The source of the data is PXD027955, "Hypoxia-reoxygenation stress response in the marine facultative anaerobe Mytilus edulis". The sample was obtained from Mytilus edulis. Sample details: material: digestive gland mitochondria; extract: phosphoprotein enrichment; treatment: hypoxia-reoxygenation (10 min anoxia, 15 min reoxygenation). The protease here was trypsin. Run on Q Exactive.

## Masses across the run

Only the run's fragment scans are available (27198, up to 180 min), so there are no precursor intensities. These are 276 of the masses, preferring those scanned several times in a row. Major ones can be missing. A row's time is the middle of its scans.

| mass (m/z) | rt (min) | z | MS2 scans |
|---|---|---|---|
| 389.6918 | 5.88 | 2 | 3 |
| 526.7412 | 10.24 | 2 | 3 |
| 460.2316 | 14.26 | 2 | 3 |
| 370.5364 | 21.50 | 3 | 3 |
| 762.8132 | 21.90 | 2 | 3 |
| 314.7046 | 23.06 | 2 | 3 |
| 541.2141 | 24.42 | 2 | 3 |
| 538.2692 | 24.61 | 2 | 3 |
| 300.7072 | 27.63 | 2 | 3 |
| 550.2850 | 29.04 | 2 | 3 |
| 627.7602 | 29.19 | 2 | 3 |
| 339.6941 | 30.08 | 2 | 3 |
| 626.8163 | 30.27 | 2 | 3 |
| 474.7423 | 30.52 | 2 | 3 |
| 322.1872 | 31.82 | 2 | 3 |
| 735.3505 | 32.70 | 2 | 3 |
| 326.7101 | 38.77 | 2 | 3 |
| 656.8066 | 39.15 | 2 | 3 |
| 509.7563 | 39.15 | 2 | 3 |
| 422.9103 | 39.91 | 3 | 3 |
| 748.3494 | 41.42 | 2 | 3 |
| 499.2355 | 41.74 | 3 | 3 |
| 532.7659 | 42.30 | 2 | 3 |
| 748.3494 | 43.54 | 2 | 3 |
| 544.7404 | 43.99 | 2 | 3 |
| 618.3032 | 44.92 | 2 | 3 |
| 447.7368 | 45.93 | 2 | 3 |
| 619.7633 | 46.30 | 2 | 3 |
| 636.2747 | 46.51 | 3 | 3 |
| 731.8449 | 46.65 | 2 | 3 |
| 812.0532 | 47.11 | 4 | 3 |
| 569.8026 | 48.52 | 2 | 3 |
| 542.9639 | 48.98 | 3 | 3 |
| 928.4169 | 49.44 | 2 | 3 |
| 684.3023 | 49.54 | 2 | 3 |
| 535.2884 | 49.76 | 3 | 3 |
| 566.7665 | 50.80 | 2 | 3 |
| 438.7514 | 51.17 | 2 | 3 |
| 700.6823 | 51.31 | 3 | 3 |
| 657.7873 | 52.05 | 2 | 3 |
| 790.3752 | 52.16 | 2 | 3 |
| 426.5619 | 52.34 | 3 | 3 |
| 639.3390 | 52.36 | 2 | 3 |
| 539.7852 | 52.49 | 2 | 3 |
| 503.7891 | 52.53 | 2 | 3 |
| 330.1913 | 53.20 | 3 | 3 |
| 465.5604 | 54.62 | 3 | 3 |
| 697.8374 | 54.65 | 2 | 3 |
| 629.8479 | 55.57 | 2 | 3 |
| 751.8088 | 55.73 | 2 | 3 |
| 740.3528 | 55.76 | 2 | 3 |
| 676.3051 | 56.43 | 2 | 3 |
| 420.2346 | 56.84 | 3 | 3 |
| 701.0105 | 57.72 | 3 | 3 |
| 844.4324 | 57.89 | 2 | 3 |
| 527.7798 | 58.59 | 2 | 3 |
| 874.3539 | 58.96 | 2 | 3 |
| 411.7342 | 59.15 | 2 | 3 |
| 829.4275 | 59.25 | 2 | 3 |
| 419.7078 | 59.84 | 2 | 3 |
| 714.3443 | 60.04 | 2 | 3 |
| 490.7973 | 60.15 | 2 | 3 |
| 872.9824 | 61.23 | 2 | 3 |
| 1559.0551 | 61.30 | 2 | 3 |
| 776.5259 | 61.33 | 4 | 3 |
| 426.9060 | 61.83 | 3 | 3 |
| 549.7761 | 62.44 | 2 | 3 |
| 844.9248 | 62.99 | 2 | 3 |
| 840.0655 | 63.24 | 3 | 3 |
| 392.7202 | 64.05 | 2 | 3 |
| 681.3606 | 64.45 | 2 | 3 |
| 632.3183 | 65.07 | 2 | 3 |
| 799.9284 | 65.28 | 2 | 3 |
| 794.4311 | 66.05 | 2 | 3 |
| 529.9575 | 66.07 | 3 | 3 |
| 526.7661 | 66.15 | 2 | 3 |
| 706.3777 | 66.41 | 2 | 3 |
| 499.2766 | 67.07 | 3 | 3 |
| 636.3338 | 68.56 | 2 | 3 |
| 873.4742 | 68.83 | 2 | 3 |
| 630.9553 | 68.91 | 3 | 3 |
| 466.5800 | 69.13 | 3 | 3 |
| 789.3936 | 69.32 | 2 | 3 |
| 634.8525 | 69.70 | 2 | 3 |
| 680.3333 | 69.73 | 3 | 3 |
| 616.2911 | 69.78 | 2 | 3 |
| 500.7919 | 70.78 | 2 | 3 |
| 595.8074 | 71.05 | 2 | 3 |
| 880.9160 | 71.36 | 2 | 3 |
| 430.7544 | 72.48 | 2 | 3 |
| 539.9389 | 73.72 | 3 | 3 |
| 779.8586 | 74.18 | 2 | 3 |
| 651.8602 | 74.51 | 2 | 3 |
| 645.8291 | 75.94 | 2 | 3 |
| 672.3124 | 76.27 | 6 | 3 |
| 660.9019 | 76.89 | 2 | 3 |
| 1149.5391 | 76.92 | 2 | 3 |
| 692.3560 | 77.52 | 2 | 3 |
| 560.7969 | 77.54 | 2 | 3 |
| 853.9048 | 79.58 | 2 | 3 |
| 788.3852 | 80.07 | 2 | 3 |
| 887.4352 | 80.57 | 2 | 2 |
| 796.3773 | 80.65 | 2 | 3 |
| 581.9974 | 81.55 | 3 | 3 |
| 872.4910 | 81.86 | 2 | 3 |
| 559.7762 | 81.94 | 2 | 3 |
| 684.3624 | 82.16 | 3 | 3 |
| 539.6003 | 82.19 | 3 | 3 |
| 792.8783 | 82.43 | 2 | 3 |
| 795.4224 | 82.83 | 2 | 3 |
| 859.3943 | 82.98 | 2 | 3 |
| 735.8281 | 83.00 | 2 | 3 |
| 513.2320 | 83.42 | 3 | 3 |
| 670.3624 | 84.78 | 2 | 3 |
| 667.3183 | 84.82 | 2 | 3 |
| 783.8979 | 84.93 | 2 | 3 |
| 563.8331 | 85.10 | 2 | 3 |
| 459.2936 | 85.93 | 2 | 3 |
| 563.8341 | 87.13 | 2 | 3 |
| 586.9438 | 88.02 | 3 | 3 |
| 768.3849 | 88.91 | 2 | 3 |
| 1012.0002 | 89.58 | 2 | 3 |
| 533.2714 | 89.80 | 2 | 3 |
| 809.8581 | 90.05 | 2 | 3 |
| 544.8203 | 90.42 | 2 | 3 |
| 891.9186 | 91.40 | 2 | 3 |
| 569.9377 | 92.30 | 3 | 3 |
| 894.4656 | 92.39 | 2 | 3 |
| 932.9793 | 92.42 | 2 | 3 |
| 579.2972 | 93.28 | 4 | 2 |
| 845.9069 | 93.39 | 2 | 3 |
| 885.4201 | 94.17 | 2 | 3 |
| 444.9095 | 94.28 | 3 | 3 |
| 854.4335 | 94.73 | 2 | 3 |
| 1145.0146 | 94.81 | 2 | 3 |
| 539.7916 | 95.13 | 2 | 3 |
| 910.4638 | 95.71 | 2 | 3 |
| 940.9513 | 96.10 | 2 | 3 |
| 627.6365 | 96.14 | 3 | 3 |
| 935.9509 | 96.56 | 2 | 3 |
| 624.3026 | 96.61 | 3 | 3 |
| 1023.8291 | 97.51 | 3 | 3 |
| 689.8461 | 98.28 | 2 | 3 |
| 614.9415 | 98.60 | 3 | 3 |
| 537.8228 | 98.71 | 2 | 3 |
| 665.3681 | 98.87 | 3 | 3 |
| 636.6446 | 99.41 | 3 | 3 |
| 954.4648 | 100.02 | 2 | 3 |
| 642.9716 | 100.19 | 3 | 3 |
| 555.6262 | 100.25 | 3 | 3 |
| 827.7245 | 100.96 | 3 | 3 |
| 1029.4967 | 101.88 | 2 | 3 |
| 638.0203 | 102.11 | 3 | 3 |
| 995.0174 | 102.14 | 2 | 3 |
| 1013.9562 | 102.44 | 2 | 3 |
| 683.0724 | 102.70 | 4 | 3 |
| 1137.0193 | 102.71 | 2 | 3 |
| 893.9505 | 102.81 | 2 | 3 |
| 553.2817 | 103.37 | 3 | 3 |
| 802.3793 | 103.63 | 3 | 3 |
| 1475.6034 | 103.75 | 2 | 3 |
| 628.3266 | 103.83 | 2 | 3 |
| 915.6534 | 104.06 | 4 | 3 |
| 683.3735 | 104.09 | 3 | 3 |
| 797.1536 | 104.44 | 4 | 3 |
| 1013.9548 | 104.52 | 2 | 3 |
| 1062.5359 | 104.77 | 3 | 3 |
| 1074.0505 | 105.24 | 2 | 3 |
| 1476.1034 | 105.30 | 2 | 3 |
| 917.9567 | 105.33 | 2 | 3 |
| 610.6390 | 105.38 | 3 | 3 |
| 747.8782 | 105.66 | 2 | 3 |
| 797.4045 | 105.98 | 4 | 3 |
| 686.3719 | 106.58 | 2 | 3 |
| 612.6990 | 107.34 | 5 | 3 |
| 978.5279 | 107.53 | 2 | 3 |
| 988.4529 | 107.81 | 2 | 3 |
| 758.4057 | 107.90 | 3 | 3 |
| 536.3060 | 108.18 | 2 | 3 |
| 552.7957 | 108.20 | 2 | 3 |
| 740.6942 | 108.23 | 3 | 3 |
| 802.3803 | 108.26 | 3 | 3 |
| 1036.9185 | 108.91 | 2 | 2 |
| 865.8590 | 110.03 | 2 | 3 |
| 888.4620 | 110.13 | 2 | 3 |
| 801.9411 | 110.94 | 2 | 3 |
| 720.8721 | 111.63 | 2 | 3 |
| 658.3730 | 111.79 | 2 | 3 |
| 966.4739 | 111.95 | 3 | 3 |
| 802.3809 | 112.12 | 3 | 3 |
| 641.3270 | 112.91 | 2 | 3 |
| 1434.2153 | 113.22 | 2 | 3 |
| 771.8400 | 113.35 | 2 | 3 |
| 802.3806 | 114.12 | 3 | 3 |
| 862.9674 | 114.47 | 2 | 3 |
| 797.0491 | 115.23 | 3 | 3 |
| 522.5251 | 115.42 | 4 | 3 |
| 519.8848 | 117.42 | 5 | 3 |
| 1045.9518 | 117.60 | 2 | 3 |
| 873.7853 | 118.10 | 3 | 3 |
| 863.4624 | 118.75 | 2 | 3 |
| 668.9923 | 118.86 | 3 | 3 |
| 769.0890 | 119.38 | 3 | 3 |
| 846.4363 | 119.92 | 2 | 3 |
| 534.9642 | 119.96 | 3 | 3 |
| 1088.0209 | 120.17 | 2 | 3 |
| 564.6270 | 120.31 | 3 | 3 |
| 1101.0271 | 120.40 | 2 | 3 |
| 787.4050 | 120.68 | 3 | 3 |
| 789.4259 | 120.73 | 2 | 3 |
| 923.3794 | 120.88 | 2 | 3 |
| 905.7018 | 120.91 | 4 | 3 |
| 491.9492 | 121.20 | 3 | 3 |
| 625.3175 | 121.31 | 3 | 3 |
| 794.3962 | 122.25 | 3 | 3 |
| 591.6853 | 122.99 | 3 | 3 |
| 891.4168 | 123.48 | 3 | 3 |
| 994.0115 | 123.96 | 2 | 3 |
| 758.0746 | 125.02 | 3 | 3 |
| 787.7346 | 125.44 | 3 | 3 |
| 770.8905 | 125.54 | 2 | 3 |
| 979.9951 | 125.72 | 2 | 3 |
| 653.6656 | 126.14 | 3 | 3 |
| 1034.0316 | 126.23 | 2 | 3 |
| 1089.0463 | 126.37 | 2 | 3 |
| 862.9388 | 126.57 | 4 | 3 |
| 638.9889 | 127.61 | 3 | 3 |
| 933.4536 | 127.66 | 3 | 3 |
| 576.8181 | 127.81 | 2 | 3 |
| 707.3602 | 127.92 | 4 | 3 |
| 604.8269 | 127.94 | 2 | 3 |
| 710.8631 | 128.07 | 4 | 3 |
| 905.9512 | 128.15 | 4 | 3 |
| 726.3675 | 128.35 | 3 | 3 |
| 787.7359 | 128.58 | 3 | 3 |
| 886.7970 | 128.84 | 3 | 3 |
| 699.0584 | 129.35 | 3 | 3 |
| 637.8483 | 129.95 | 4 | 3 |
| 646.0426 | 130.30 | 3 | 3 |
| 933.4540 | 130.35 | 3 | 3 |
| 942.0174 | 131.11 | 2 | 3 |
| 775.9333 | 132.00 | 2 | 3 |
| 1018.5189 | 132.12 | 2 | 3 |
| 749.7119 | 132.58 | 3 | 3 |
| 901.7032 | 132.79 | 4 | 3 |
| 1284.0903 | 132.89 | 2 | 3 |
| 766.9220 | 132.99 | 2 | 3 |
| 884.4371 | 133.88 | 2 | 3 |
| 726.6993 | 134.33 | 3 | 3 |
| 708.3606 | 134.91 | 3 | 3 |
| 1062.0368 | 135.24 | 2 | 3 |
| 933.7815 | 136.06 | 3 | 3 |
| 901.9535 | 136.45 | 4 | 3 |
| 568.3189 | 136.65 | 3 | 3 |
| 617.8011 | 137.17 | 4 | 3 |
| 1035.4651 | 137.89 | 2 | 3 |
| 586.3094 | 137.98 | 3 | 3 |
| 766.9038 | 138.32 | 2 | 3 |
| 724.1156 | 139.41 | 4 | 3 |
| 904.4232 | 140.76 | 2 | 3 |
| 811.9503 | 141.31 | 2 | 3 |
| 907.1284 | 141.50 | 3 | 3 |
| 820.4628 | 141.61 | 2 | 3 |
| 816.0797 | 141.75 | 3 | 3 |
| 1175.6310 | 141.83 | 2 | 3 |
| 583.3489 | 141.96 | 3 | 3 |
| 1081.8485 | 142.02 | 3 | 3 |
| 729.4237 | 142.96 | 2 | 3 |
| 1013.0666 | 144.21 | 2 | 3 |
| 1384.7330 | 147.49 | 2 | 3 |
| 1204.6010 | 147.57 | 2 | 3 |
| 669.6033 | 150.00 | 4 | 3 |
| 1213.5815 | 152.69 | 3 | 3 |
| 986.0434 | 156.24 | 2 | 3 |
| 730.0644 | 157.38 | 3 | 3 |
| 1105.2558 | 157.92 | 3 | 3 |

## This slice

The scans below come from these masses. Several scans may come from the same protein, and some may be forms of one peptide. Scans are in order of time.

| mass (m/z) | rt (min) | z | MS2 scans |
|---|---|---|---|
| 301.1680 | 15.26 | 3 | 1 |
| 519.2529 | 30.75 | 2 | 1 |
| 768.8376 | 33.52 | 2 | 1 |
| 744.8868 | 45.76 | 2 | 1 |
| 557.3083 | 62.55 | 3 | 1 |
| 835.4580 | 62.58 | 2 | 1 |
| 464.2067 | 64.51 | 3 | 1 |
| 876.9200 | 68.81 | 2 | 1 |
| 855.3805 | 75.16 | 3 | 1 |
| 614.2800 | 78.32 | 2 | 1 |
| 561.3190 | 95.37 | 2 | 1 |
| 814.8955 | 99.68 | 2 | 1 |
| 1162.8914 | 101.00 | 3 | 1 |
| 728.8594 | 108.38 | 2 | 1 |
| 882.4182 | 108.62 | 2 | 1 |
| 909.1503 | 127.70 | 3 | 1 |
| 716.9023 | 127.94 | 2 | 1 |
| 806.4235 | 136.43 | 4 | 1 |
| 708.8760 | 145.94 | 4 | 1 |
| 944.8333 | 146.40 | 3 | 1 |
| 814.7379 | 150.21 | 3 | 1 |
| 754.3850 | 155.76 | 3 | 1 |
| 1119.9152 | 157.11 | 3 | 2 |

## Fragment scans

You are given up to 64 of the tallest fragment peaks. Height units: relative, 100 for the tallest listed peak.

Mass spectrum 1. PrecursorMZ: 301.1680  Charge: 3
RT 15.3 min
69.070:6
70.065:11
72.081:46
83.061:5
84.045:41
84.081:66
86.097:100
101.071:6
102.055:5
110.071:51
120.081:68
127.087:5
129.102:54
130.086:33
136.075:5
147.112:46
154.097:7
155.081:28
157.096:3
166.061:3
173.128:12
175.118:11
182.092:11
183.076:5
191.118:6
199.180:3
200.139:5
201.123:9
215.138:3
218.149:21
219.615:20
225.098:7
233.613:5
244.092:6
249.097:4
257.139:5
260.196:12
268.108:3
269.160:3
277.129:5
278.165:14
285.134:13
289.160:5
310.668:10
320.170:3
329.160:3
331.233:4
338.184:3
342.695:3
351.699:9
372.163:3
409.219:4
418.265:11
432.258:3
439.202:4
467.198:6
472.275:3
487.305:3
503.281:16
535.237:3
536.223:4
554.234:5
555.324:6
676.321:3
Peptide candidates:
#1 QAFHSIAK, 99%
Ion assignments:
* 86.097 = Imm-L/I
* 120.081 = Imm-F
* 84.081 = Imm-K-NH3
* 129.102 = y1-H2O
* 110.071 = Imm-H
* 147.112 = y1
* 84.045 = Imm-Q-NH3
* 130.086 = y1-NH3
* 218.149 = y2
* 278.165 = y5++
* 285.134 = internal-FH
* 418.265 = y4
* 182.092 = b2-H2O
* 201.123 = y2-NH3
* 351.699 = y6++
* 225.098 = internal-HS
* 555.324 = y5
* 101.071 = a1
* 467.198 = b4-NH3
* 233.613 = b4-H2O++
* 183.076 = b2-NH3
* 257.139 = internal-FH-CO
* 554.234 = b5-NH3
* 200.139 = y2-H2O
* 277.129 = b5-H2O++
* 409.219 = internal-HSIA
* 331.233 = y3
* 342.695 = y6-H2O++
* 269.160 = y5-H2O++
* 329.160 = b3-H2O
* 372.163 = internal-FHS
* 320.170 = internal-HSI-H2O
* 338.184 = internal-HSI

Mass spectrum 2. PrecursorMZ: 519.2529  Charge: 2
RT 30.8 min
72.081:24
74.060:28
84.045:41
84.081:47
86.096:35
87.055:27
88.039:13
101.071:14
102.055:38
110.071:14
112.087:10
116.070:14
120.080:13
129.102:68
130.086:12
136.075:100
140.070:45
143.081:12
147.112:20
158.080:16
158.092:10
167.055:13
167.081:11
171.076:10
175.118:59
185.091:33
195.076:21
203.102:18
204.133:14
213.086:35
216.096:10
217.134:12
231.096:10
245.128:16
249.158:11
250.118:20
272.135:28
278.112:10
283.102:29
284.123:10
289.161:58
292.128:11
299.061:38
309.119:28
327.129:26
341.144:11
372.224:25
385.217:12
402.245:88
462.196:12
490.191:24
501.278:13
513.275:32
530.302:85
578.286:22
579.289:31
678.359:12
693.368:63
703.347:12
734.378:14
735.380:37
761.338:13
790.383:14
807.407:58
Peptide candidates:
#1 ETNYQINR, 99%
Ion assignments:
* 136.075 = Imm-Y
* 402.245 = y3
* 530.302 = y4
* 693.368 = y5
* 175.118 = y1
* 807.407 = y6
* 289.161 = y2
* 84.045 = Imm-E-H2O
* 102.055 = a1
* 86.096 = Imm-L/I
* 213.086 = b2-H2O
* 513.275 = y4-NH3
* 74.060 = Imm-T
* 272.135 = y2-NH3
* 87.055 = Imm-N
* 327.129 = b3-H2O
* 490.191 = b4-H2O
* 250.118 = internal-NY-CO
* 203.102 = a2
* 101.071 = Imm-Q
* 790.383 = y6-NH3
* 385.217 = y3-NH3
* 292.128 = internal-YQ
* 158.092 = y1-NH3
* 278.112 = internal-NY
* 112.087 = Imm-R-NH3
* 216.096 = internal-TN
* 231.096 = b2

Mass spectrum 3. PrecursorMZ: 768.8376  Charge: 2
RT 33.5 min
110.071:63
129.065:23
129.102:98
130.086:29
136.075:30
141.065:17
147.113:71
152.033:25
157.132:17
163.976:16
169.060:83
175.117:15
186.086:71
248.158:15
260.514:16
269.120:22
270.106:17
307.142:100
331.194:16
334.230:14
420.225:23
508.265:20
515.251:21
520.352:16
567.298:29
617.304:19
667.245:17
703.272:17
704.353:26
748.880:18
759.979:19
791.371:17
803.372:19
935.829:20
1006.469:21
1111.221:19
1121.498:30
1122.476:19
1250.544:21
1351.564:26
Peptide candidates:
#1 GQTEDTNSHFIC(cam)K, 99%
Ion assignments:
* 307.142 = y2
* 129.102 = y1-H2O
* 169.060 = b2-NH3
* 186.086 = b2
* 147.113 = y1
* 110.071 = Imm-H
* 1121.498 = y9
* 567.298 = y4
* 130.086 = y1-NH3
* 704.353 = y5
* 420.225 = y3
* 269.120 = b3-H2O
* 1006.469 = y8
* 1250.544 = y10
* 791.371 = y6
* 270.106 = b3-NH3

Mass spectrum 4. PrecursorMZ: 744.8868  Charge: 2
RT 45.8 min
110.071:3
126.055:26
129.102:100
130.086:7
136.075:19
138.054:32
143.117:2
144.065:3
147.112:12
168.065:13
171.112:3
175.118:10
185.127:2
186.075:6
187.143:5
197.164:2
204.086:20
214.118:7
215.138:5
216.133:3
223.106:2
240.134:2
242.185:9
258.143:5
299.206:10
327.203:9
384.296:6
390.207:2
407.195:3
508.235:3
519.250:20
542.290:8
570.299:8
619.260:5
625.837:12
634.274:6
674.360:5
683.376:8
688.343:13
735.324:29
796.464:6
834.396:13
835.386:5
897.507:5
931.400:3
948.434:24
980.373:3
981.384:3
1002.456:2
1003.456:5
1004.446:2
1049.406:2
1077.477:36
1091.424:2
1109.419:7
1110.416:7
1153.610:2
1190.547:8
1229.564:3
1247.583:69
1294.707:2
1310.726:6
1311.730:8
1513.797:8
Peptide candidates:
#1 LKGIENVTDENTR, 99%
Ion assignments:
* 1247.583 = y11
* 1077.477 = y9
* 735.324 = y6
* 948.434 = y8
* 519.250 = y4
* 834.396 = y7
* 688.343 = y12++
* 175.118 = y1
* 299.206 = b3
* 242.185 = b2
* 1190.547 = y10
* 634.274 = y5
* 1229.564 = y11-H2O
* 931.400 = y8-NH3
* 390.207 = y3

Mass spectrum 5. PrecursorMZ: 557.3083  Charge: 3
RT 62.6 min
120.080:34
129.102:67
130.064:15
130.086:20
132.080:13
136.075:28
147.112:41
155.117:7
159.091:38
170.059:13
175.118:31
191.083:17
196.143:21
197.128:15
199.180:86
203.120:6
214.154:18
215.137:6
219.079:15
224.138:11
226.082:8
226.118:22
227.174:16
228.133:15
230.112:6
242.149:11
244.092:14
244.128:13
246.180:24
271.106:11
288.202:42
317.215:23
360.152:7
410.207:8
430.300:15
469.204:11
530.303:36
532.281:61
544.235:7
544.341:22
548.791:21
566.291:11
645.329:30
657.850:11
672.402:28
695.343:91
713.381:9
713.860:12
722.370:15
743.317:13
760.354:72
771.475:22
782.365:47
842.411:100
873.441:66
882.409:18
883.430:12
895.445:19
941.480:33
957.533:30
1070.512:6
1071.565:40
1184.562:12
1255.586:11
Peptide candidates:
#1 LLEDKNGEVQNLAVK, 99%
Ion assignments:
* 199.180 = a2
* 129.102 = y1-H2O
* 147.112 = y1
* 1071.565 = y10
* 957.533 = y9
* 672.402 = y6
* 246.180 = y2
* 317.215 = y3
* 771.475 = y7
* 544.341 = y5
* 130.086 = y1-NH3
* 882.409 = b8-NH3
* 227.174 = b2
* 430.300 = y4
* 722.370 = y13++
* 713.860 = y13-NH3++
* 657.850 = y12++
* 713.381 = b6

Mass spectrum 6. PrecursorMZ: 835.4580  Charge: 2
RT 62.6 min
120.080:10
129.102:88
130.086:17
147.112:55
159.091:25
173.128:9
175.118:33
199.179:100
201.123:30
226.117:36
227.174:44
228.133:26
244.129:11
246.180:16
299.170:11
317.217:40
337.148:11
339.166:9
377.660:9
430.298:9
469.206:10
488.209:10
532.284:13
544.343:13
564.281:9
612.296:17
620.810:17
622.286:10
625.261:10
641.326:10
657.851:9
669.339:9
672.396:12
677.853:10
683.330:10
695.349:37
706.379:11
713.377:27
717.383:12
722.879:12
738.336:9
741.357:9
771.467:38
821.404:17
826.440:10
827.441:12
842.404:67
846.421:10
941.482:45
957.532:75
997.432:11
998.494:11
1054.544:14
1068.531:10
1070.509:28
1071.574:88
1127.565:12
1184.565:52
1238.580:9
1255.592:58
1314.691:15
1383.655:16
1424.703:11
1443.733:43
The same neutral mass as scan 5, at another charge and at about the same time. The peaks in common include scan 5's y3, y4, y5, y6, y7, y9, y10 and y12++.
Peptide candidates:
#1 LLEDKNGEVQNLAVK, 99%
Ion assignments:
* 199.179 = a2
* 129.102 = y1-H2O
* 1071.574 = y10
* 957.532 = y9
* 147.112 = y1
* 227.174 = b2
* 1443.733 = y13
* 317.217 = y3
* 771.467 = y7
* 713.377 = b6
* 228.133 = internal-VQ
* 620.810 = b11++
* 130.086 = y1-NH3
* 612.296 = b11-NH3++
* 246.180 = y2
* 1314.691 = y12
* 1054.544 = y10-NH3
* 544.343 = y5
* 672.396 = y6
* 244.129 = internal-DK
* 299.170 = internal-NLA
* 430.298 = y4
* 657.851 = y12++

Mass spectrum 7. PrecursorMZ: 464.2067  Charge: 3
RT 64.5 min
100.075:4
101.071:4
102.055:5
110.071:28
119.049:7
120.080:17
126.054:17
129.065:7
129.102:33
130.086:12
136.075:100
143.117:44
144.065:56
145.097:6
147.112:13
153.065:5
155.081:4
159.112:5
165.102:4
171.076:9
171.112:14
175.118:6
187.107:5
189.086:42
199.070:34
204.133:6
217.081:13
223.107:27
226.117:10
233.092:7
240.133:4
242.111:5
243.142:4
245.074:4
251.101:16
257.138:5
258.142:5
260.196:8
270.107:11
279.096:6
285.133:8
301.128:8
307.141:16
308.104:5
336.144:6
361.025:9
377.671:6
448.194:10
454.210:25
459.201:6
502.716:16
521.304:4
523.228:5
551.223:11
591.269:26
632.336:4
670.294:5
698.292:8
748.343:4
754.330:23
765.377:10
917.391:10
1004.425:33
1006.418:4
Peptide candidates:
#1 DTAVSYYHFC(cam)K, 99%
Ion assignments:
* 136.075 = Imm-Y
* 143.117 = internal-AV-CO
* 189.086 = a2
* 199.070 = b2-H2O
* 129.102 = y1-H2O
* 1004.425 = y7
* 110.071 = Imm-H
* 223.107 = internal-SY-CO
* 591.269 = y4
* 454.210 = y3
* 754.330 = y5
* 120.080 = Imm-F
* 251.101 = internal-SY
* 502.716 = y7++
* 307.141 = y2
* 171.112 = internal-AV
* 147.112 = y1
* 217.081 = b2
* 130.086 = y1-NH3
* 551.223 = internal-SYYH
* 270.107 = b3-H2O
* 448.194 = internal-YHF
* 917.391 = y6
* 301.128 = internal-YH
* 285.133 = internal-HF
* 233.092 = internal-SY-H2O
* 459.201 = y6++
* 377.671 = y5++
* 187.107 = internal-VS
* 258.142 = internal-AVS
* 159.112 = internal-VS-CO
* 308.104 = internal-FC(cam)
* 257.138 = internal-HF-CO
* 240.133 = internal-AVS-H2O

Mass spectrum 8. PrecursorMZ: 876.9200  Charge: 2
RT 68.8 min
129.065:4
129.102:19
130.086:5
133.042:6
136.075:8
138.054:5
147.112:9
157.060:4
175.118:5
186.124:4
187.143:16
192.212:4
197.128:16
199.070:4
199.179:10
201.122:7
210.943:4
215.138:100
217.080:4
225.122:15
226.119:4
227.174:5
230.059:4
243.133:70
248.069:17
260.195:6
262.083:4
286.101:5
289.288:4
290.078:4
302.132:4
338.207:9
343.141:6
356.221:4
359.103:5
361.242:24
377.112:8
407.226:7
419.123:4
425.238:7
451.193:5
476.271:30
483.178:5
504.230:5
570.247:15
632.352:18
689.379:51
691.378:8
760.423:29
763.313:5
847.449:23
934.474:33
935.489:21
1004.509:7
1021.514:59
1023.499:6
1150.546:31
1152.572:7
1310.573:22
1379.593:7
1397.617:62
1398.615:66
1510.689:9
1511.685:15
Peptide candidates:
#1 EIISC(cam)ESSSAGGVDTLK, 99%
Ion assignments:
* 215.138 = a2
* 243.133 = b2
* 1398.615 = y14 isotope
* 1397.617 = y14
* 1021.514 = y11
* 689.379 = y7
* 934.474 = y10
* 1150.546 = y12
* 476.271 = y4
* 760.423 = y8
* 361.242 = y3
* 847.449 = y9
* 1310.573 = y13
* 129.102 = y1-H2O
* 632.352 = y6
* 248.069 = internal-SC(cam)
* 225.122 = b2-H2O
* 1511.685 = y15 isotope
* 199.179 = internal-II-CO
* 1510.689 = y15
* 147.112 = y1
* 338.207 = b3-H2O
* 377.112 = internal-SC(cam)E
* 425.238 = b4-H2O
* 201.122 = internal-IS
* 1379.593 = y14-H2O
* 1004.509 = y11-NH3
* 133.042 = Imm-C(cam)
* 260.195 = y2
* 227.174 = internal-II
* 130.086 = y1-NH3
* 262.083 = internal-C(cam)E-CO
* 217.080 = internal-ES
* 199.070 = internal-ES-H2O
* 356.221 = b3
* 230.059 = internal-SC(cam)-H2O
* 129.065 = internal-AG
* 290.078 = internal-C(cam)E

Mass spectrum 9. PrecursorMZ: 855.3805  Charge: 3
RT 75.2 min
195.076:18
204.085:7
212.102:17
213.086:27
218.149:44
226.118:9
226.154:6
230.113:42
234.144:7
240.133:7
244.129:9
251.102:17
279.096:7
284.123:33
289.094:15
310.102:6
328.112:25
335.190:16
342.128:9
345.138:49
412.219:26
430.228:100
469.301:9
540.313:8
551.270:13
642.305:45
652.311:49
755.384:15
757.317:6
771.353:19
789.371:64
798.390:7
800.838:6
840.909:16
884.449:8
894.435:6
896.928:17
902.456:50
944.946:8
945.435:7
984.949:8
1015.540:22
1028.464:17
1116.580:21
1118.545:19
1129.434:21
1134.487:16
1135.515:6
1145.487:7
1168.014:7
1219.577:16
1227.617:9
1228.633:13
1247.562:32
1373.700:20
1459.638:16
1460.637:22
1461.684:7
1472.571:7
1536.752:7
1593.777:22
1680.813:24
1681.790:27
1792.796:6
Peptide candidates:
#1 TQDYSC(cam)QSGYEQTLLHTSETSK via the M+1 peak, 99%
Ion assignments:
* 789.371 = y7
* 902.456 = y8
* 345.138 = b3
* 652.311 = y6
* 230.113 = b2
* 213.086 = b2-NH3
* 328.112 = b3-NH3
* 1680.813 = y15
* 1593.777 = y14
* 1015.540 = y9
* 1116.580 = y10
* 1373.700 = y12
* 771.353 = y7-H2O
* 251.102 = internal-YS
* 212.102 = b2-H2O
* 1028.464 = y18++
* 840.909 = y15++
* 335.190 = y3
* 289.094 = internal-C(cam)Q
* 551.270 = y5
* 1227.617 = y11-NH3
* 884.449 = y8-H2O
* 984.949 = y17++
* 234.144 = y2
* 279.096 = internal-DY
* 1536.752 = y13

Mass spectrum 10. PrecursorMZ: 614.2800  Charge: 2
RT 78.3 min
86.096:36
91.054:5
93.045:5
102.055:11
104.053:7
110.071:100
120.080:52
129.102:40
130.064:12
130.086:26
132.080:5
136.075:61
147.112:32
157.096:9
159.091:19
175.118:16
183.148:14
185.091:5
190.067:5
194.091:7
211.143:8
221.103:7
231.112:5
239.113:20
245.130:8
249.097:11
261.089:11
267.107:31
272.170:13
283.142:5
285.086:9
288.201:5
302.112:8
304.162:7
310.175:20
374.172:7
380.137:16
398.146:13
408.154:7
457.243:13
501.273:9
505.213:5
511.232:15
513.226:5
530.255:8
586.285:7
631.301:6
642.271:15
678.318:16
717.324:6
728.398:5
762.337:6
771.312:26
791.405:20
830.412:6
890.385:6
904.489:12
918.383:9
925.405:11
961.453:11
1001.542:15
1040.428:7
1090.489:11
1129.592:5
Peptide candidates:
#1 HEMLMEFYK, 99%
Ion assignments:
* 110.071 = Imm-H
* 136.075 = Imm-Y
* 120.080 = Imm-F
* 129.102 = y1-H2O
* 86.096 = Imm-L/I
* 147.112 = y1
* 267.107 = b2
* 130.086 = y1-NH3
* 771.312 = b6
* 239.113 = a2
* 310.175 = y2
* 380.137 = b3-H2O
* 511.232 = b4
* 642.271 = b5
* 457.243 = y3
* 398.146 = b3
* 249.097 = b2-H2O
* 261.089 = internal-EM
* 102.055 = Imm-E
* 1090.489 = y8
* 961.453 = y7
* 918.383 = b7
* 245.130 = internal-ML
* 104.053 = Imm-M
* 374.172 = internal-EML
* 586.285 = y4
* 408.154 = internal-MEF
* 717.324 = y5
* 830.412 = y6
* 890.385 = a7
* 505.213 = internal-EMLM
Another precursor seems to contribute: VGAPLIC(cam)TELR (2+), giving b2 157.096, y1 175.118, y2 288.201, y5 678.318, y6 791.405, y7 904.489, y8 1001.542, y10 1129.592

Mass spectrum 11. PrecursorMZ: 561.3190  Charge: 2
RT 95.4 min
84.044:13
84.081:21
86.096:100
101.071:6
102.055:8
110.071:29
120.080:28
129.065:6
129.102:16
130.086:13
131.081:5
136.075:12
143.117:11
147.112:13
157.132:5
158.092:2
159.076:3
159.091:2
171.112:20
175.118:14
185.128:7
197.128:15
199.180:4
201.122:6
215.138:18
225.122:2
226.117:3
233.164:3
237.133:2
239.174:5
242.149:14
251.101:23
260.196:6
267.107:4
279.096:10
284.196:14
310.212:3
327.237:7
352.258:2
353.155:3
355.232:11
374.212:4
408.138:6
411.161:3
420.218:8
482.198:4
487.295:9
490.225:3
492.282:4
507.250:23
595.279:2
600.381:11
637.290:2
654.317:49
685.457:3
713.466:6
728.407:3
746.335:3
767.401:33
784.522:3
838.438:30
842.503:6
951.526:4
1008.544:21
Peptide candidates:
#1 IGLALFSGSTR, 99%
Ion assignments:
* 86.096 = Imm-L/I
* 654.317 = y6
* 767.401 = y7
* 838.438 = y8
* 120.080 = Imm-F
* 507.250 = y5
* 1008.544 = y10
* 171.112 = b2
* 175.118 = y1
* 242.149 = internal-GLA
* 284.196 = b3
* 143.117 = a2
* 355.232 = b4
* 420.218 = y4
* 185.128 = internal-LA
* 327.237 = a4
* 157.132 = internal-LA-CO
* 951.526 = y9
* 490.225 = y5-NH3
* 158.092 = y1-NH3
* 637.290 = y6-NH3

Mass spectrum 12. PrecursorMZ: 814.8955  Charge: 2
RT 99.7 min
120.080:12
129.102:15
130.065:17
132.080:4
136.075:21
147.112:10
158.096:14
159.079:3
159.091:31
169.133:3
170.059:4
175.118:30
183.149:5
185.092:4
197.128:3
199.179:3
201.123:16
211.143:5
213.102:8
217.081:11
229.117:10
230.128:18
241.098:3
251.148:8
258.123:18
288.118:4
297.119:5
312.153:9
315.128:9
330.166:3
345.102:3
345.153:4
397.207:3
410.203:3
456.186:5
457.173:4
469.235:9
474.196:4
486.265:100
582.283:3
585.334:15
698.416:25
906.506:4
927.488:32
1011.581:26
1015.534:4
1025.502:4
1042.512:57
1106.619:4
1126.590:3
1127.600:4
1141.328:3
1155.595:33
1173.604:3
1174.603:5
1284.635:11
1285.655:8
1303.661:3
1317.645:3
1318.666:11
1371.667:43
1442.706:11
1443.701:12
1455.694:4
Peptide candidates:
#1 WASEIDNDLVPVDR, 99%
Ion assignments:
* 486.265 = y4
* 1042.512 = y9
* 1371.667 = y12
* 1155.595 = y10
* 927.488 = y8
* 159.091 = Imm-W
* 175.118 = y1
* 698.416 = y6
* 230.128 = a2
* 258.123 = b2
* 201.123 = internal-ID-CO
* 585.334 = y5
* 1443.701 = y13 isotope
* 1284.635 = y11
* 217.081 = internal-SE
* 1442.706 = y13
* 229.117 = internal-ID
* 312.153 = internal-PVD
* 469.235 = y4-NH3
* 456.186 = b4-H2O
* 345.153 = b3
* 288.118 = internal-ASE
* 474.196 = b4
* 345.102 = internal-DND
* 197.128 = internal-VP
* 169.133 = internal-VP-CO
* 330.166 = internal-SEI

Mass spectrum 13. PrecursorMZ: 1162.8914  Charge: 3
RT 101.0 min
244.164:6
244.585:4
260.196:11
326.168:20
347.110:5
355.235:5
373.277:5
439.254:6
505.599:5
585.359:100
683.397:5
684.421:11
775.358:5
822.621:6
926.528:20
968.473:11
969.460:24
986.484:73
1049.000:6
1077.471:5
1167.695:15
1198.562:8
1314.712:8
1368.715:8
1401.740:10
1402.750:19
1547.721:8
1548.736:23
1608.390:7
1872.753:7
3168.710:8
Peptide candidates:
#1 QTRPTMTSDPDAMDQDGGPVSMLQNQVPDIIK via the M+1 peak, 55%
Ion assignments:
* 585.359 = y5
* 326.168 = internal-PDI
* 926.528 = y8
* 1167.695 = y10
* 684.421 = y6
* 260.196 = y2
* 1368.715 = y12-NH3
* 439.254 = internal-PDII
* 373.277 = y3

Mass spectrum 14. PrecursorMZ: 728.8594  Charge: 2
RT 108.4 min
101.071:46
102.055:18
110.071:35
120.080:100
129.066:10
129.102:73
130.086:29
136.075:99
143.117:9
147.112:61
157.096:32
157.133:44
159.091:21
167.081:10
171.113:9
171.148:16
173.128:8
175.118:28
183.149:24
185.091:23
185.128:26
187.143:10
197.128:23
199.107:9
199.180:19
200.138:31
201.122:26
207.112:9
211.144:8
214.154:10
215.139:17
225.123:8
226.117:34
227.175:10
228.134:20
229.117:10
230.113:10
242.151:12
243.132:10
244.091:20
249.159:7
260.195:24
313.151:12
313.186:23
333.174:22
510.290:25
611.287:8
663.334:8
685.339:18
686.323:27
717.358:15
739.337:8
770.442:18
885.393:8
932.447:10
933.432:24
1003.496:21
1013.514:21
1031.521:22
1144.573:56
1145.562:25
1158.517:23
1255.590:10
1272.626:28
Peptide candidates:
#1 SPQMNEFLSYIK, 99%
Ion assignments:
* 120.080 = Imm-F
* 136.075 = Imm-Y
* 129.102 = y1-H2O
* 147.112 = y1
* 1144.573 = y9
* 101.071 = Imm-Q
* 157.096 = a2
* 130.086 = y1-NH3
* 1272.626 = y10
* 510.290 = y4
* 260.195 = y2
* 185.091 = b2
* 1013.514 = y8
* 770.442 = y6
* 102.055 = Imm-E
* 685.339 = y11++
* 313.151 = b3
* 167.081 = b2-H2O
* 1255.590 = y10-NH3

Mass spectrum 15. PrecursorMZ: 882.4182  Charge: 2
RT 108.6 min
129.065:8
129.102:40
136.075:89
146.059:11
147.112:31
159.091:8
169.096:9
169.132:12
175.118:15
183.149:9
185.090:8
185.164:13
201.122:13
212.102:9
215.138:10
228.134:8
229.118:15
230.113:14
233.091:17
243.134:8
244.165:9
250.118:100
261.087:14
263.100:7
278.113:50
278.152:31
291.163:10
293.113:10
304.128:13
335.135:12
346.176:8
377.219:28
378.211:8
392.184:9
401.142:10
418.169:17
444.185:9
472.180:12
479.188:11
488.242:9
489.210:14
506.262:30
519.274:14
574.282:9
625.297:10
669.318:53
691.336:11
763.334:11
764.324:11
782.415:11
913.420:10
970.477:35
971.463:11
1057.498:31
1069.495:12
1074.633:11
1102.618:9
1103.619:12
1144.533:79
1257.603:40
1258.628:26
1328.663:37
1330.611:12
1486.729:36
Peptide candidates:
#1 NYGTALSSGMIYEVMK, 99%
Ion assignments:
* 250.118 = a2
* 136.075 = Imm-Y
* 1144.533 = y10
* 669.318 = y5
* 278.113 = b2
* 129.102 = y1-H2O
* 1257.603 = y11
* 1328.663 = y12
* 1486.729 = y14
* 970.477 = y8
* 1057.498 = y9
* 278.152 = y2
* 147.112 = y1
* 506.262 = y4
* 377.219 = y3
* 418.169 = b4-H2O
* 229.118 = internal-EV
* 489.210 = b5-H2O
* 230.113 = internal-GTA
* 261.087 = b2-NH3
* 201.122 = internal-LS
* 335.135 = b3
* 782.415 = y6
* 293.113 = internal-YE
* 212.102 = internal-GTA-H2O

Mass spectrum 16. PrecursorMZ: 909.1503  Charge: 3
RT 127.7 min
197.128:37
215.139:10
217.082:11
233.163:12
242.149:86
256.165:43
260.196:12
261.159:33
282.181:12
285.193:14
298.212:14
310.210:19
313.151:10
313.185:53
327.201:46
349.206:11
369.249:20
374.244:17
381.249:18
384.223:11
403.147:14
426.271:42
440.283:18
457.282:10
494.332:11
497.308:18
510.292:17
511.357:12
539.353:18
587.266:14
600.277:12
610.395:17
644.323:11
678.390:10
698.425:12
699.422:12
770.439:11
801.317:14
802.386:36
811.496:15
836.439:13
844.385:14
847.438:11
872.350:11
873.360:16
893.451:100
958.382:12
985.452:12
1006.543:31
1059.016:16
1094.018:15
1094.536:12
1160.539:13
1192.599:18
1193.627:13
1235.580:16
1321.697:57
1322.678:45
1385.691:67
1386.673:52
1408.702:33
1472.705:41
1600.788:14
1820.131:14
Against scan 14, the neutral mass is about 1268.72 Da heavier. Shared peaks include scan 14's y2, y4 and y6.
Peptide candidates:
#1 AVAALLAITDADKSPQM(ox)NEFLSYIK, 90%
Ion assignments:
* 242.149 = b3
* 1385.691 = y11
* 313.185 = b4
* 256.165 = internal-AAL
* 426.271 = b5
* 1472.705 = y12
* 1408.702 = y12-CH4SO
* 369.249 = internal-AALL
* 539.353 = b6
* 510.292 = y4
* 610.395 = b7
* 1094.018 = y19++
* 1600.788 = y13
* 403.147 = internal-TDAD
* 285.193 = a4
* 298.212 = internal-ALL
* 260.196 = y2
* 511.357 = a6
* 770.439 = y6
* 313.151 = internal-SPQ

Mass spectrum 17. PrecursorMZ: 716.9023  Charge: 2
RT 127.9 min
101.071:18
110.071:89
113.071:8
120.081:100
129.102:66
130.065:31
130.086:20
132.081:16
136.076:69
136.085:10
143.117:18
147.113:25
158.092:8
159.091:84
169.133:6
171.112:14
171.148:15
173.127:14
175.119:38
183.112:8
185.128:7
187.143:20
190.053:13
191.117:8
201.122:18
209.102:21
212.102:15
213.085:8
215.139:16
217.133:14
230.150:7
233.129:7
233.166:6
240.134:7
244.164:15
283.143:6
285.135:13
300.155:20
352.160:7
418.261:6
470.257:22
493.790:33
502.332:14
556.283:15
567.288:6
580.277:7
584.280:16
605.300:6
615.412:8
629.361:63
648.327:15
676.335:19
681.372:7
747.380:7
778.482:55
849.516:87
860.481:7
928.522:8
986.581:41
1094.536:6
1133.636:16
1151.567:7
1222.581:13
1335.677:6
Peptide candidates:
#1 ADIFHAYITLLR, 99%
Ion assignments:
* 120.081 = Imm-F
* 110.071 = Imm-H
* 849.516 = y7
* 136.076 = Imm-Y
* 778.482 = y6
* 986.581 = y8
* 175.119 = y1
* 493.790 = y8++
* 209.102 = internal-HA
* 300.155 = b3
* 187.143 = internal-IT-CO
* 1133.636 = y9
* 215.139 = internal-IT
* 584.280 = b5
* 556.283 = a5
* 502.332 = y4
* 285.135 = internal-FH
* 158.092 = y1-NH3
* 615.412 = y5
* 681.372 = y11++

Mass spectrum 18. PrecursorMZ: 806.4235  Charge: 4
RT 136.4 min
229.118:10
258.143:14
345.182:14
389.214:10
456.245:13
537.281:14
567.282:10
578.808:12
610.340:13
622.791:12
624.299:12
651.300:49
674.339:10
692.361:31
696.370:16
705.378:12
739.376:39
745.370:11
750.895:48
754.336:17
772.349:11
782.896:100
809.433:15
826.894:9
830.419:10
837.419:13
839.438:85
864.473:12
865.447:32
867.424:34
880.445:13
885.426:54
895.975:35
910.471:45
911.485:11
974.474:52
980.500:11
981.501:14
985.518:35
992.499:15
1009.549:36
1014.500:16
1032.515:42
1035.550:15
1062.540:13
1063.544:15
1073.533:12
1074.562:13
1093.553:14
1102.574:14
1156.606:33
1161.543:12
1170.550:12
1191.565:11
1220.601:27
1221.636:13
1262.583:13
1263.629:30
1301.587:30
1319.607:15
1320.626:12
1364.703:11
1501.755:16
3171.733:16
Peptide candidates:
#1 TPNPSSTSLFETGLLISSGLFVTQAHKSM(ox)R, 90%
Ion assignments:
* 782.896 = y14++
* 839.438 = y15++
* 885.426 = b9
* 974.474 = y8
* 750.895 = y14-CH4SO++
* 1032.515 = b10
* 739.376 = y13++
* 1009.549 = y9-CH4SO
* 895.975 = y16++
* 867.424 = b9-H2O
* 1301.587 = b13-H2O
* 1220.601 = y10
* 754.336 = b8-H2O
* 1014.500 = b10-H2O
* 1319.607 = b13
* 809.433 = y7-CH4SO
* 258.143 = internal-SGL
* 537.281 = y4
* 610.340 = y5-CH4SO
* 1262.583 = b12
* 1073.533 = y9
* 1161.543 = b11
* 745.370 = y6
* 772.349 = b8
* 674.339 = y5

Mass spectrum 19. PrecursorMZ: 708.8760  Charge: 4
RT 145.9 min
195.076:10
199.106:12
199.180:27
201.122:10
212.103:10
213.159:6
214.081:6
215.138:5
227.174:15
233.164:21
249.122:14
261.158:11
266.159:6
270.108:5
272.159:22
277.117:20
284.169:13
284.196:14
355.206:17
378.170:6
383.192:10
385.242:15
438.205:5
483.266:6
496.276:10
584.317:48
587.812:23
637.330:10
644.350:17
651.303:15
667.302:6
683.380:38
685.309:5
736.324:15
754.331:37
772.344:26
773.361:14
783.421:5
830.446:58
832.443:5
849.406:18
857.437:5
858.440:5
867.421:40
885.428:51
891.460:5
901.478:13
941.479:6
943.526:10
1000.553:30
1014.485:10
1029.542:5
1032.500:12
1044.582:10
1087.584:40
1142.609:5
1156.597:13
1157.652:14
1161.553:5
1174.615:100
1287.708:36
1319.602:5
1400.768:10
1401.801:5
Relative to scan 18, this peptide measures about 390.19 Da lighter. The peaks in common include that scan's b8, b9, b10, b11 and b13. Shifted by that mass, divided by the ion's charge: that scan's y14++ to 587.812 (y11++ here), y15++ to 644.350 (y12++ here).
Peptide candidates:
#1 TPNPSSTSLFETGLLISSGLFVTQAHK, 98%
Ion assignments:
* 1174.615 = y11
* 830.446 = y7
* 885.428 = b9
* 584.317 = y5
* 867.421 = b9-H2O
* 1087.584 = y10
* 683.380 = y6
* 754.331 = b8-H2O
* 1287.708 = y12
* 1000.553 = y9
* 199.180 = internal-LL-CO
* 772.344 = b8
* 587.812 = y11++
* 272.159 = internal-TGL
* 233.164 = internal-LF-CO
* 277.117 = internal-FE
* 355.206 = y3
* 644.350 = y12++
* 385.242 = internal-TGLL
* 227.174 = internal-LL
* 249.122 = internal-FE-CO
* 284.196 = internal-GLL
* 284.169 = y2
* 1156.597 = y11-H2O
* 199.106 = b2
* 1032.500 = b10
* 261.158 = internal-LF
* 1014.485 = b10-H2O
* 1400.768 = y13
* 943.526 = y8
* 212.103 = internal-PN
* 201.122 = internal-SL
* 266.159 = y2-H2O
* 483.266 = y4
* 667.302 = b7-H2O
* 1161.553 = b11
* 858.440 = a9 isotope
* 857.437 = a9
* 438.205 = internal-TQAH
* 1319.602 = b13
* 685.309 = b7

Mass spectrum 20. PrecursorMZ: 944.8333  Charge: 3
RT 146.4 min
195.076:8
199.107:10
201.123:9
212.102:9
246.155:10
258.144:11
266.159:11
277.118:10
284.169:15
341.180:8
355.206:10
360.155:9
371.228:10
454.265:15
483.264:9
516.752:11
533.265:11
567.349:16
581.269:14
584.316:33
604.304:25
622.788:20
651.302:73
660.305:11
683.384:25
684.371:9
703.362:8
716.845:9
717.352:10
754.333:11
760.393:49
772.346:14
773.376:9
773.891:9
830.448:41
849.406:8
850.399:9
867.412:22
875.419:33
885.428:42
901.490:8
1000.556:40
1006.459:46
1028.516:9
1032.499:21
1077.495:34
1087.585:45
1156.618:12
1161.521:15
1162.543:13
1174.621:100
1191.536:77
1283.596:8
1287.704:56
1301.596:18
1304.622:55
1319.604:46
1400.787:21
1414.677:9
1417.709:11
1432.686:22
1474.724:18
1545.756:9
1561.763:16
Same neutral mass as scan 19, in a different charge state and at about the same time. The peaks in common include scan 19's y5, y6, y7, y9, y10, y11, y12 and y13.
Peptide candidates:
#1 TPNPSSTSLFETGLLISSGLFVTQAHK, 55%
#2 PTNPSSTSLFETGLLISSGLFVTQAHK, 45%
Two adjacent residues could be the other way round.
Ion assignments under the best match:
* 1174.621 = y11
* 1287.704 = y12
* 1319.604 = b13
* 1087.585 = y10
* 885.428 = b9
* 830.448 = y7
* 1000.556 = y9
* 584.316 = y5
* 683.384 = y6
* 1432.686 = b14
* 867.412 = b9-H2O
* 1032.499 = b10
* 1400.787 = y13
* 1301.596 = b13-H2O
* 1161.521 = b11
* 284.169 = y2
* 772.346 = b8
* 1156.618 = y11-H2O
* 266.159 = y2-H2O
* 258.144 = internal-SGL
* 754.333 = b8-H2O
* 199.107 = b2
* 355.206 = y3
* 277.118 = internal-FE
* 483.264 = y4
* 1414.677 = b14-H2O
* 201.123 = internal-SL
* 1545.756 = b15
* 212.102 = internal-PN

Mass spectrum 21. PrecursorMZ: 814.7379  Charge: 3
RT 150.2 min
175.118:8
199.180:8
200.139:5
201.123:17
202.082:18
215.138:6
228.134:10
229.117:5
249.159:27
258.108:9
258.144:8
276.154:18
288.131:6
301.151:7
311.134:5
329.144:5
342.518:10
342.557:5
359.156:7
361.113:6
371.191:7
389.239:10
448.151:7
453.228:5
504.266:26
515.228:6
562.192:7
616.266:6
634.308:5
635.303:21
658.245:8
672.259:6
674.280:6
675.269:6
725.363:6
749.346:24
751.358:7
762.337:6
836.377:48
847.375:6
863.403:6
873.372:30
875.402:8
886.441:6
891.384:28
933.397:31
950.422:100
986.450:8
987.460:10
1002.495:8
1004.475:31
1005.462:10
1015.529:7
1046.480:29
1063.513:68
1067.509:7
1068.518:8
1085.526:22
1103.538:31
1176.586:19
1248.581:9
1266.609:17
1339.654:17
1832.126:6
Peptide candidates:
#1 SGTTWTQEIVYLINSNMDIEK, 90%
Ion assignments:
* 950.422 = y8
* 1063.513 = y9
* 836.377 = y7
* 933.397 = y8-NH3
* 1004.475 = b9
* 1103.538 = b10
* 873.372 = b8-H2O
* 1046.480 = y9-NH3
* 891.384 = b8
* 504.266 = y4
* 749.346 = y6
* 1085.526 = b10-H2O
* 635.303 = y5
* 1176.586 = y10
* 202.082 = internal-NS
* 276.154 = y2
* 1339.654 = y11
* 201.123 = internal-DI-CO
* 1266.609 = b11
* 987.460 = b9-NH3
* 228.134 = internal-IN
* 389.239 = y3
* 1248.581 = b11-H2O
* 258.108 = internal-QE
* 258.144 = y2-H2O
* 986.450 = b9-H2O
* 448.151 = internal-SNMD
* 359.156 = internal-TQE
* 371.191 = internal-QEI
* 515.228 = b5-H2O
* 762.337 = b7
* 616.266 = b6-H2O
* 288.131 = internal-TW
* 200.139 = internal-IN-CO
* 329.144 = b4-H2O
* 229.117 = internal-DI

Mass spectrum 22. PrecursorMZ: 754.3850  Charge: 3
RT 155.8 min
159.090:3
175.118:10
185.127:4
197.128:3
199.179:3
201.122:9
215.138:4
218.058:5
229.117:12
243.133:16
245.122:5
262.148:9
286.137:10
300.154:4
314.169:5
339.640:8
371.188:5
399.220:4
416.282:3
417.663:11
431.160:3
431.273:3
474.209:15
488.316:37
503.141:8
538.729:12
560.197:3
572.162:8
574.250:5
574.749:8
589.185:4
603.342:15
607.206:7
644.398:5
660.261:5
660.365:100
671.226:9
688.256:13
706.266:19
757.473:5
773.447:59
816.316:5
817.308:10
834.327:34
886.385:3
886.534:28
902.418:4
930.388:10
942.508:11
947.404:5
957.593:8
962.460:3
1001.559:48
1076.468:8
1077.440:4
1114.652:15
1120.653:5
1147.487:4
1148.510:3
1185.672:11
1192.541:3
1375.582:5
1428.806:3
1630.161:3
Peptide candidates:
#1 QEDM(ox)SVQLEALDILGDLLSR, 99%
Ion assignments:
* 660.365 = y6
* 773.447 = y7
* 1001.559 = y9
* 488.316 = y4
* 834.327 = b7
* 886.534 = y8
* 706.266 = b6
* 243.133 = internal-LE
* 603.342 = y5
* 1114.652 = y10
* 688.256 = b6-H2O
* 229.117 = internal-LD
* 1185.672 = y11
* 930.388 = b8-NH3
* 175.118 = y1
* 286.137 = internal-LGD
* 817.308 = b7-NH3
* 201.122 = internal-LS
* 262.148 = y2
* 503.141 = b4-NH3
* 1076.468 = b9
* 607.206 = b5
* 314.169 = internal-LEA
* 245.122 = y2-NH3
* 947.404 = b8
* 816.316 = b7-H2O
* 1375.582 = b12
* 371.188 = internal-QLE
* 300.154 = internal-ALD
* 399.220 = internal-DILG
* 1147.487 = b10
* 185.127 = internal-AL
* 215.138 = internal-LE-CO
* 589.185 = b5-H2O

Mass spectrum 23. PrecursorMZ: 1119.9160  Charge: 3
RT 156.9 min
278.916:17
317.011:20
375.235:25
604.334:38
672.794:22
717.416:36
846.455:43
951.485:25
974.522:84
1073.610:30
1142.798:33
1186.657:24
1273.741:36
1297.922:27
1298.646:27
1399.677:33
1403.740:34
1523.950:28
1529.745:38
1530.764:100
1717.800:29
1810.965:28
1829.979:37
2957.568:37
Peptide candidates:
#1 N(deam)GFPLDHFITTTALPELSESLVQELTQSIR, 85%
Ion assignments:
* 974.522 = y8
* 846.455 = y7
* 1529.745 = b14
* 604.334 = y5
* 717.416 = y6
* 1399.677 = b13-NH3
* 1073.610 = y9
* 1810.965 = y16-H2O
* 375.235 = y3
* 1186.657 = y10

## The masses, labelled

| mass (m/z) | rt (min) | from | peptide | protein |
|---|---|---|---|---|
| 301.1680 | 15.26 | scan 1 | QAFHSIAK | CAND1 (A0A8S3TDR3) |
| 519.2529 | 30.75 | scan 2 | ETNYQINR | Sulfotransferase domain-containing protein (A0A8S3R715) |
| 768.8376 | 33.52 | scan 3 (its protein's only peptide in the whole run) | GQTEDTNSHFIC(cam)K | FLAD1 (A0A8S3S7P2) (rests on one peptide) |
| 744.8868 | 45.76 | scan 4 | LKGIENVTDENTR | Sulfotransferase domain-containing protein (A0A8S3R715) |
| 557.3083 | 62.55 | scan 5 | LLEDKNGEVQNLAVK | CAND1 (A0A8S3TDR3) |
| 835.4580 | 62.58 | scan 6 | LLEDKNGEVQNLAVK | CAND1 (A0A8S3TDR3) |
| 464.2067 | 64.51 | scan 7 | DTAVSYYHFC(cam)K | Sulfotransferase domain-containing protein (A0A8S3R715) |
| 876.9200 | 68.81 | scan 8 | EIISC(cam)ESSSAGGVDTLK | CAND1 (A0A8S3TDR3) |
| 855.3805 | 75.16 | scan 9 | TQDYSC(cam)QSGYEQTLLHTSETSK via the M+1 peak | MACPF domain-containing protein (A0A8S3RP37) |
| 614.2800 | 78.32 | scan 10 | HEMLMEFYK | CAND1 (A0A8S3TDR3) |
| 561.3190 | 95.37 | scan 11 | IGLALFSGSTR | Uncharacterized protein (A0A8S3UD51) |
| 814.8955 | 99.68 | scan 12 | WASEIDNDLVPVDR | MACPF domain-containing protein (A0A8S3RP37) |
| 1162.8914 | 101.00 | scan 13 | QTRPTMTSDPDAMDQDGGPVSMLQNQVPDIIK via the M+1 peak (uncertain) | CAND1 (A0A8S3TDR3), if the peptide is right |
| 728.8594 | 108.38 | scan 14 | SPQMNEFLSYIK | CAND1 (A0A8S3TDR3) |
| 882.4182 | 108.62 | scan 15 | NYGTALSSGMIYEVMK | CAND1 (A0A8S3TDR3) |
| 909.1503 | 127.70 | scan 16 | AVAALLAITDADKSPQM(ox)NEFLSYIK | CAND1 (A0A8S3TDR3) |
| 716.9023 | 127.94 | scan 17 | ADIFHAYITLLR | CAND1 (A0A8S3TDR3) |
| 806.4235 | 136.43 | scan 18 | TPNPSSTSLFETGLLISSGLFVTQAHKSM(ox)R | COIII |
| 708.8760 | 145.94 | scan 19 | TPNPSSTSLFETGLLISSGLFVTQAHK | COIII |
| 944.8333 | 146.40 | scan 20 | TPNPSSTSLFETGLLISSGLFVTQAHK (uncertain) | COIII, if the peptide is right |
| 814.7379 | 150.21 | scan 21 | SGTTWTQEIVYLINSNMDIEK | Sulfotransferase domain-containing protein (A0A8S3R715) |
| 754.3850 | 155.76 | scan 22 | QEDM(ox)SVQLEALDILGDLLSR | CAND1 (A0A8S3TDR3) |
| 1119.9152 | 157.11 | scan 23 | N(deam)GFPLDHFITTTALPELSESLVQELTQSIR | MACPF domain-containing protein (A0A8S3RP37) |

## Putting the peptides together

- Scans 1, 5, 6, 8, 10, 14, 15, 16, 17 and 22: 9 peptides of CAND1 (MEDL_44298, A0A8S3TDR3). These scans cover residues 56-70, 143-162, 364-372, 391-402, 677-692, 797-804, 918-934 and 1187-1211 of its 1240 residues. Scan 13 may belong here too.
- Scans 2, 4, 7 and 21: 4 peptides of Sulfotransferase domain-containing protein (MEDL_15578, A0A8S3R715). These scans cover residues 113-125, 167-187, 246-256 and 377-384 of its 420 residues.
- Scans 9, 12 and 23: 3 peptides of MACPF domain-containing protein (MEDL_24125, A0A8S3RP37). These scans cover residues 296-339 and 412-433 of its 705 residues.
- Scans 18 and 19: 2 peptides of Cytochrome c oxidase subunit 3 (COIII, P41775). These scans cover residues 124-153 of its 265 residues. Scan 20 may belong here too.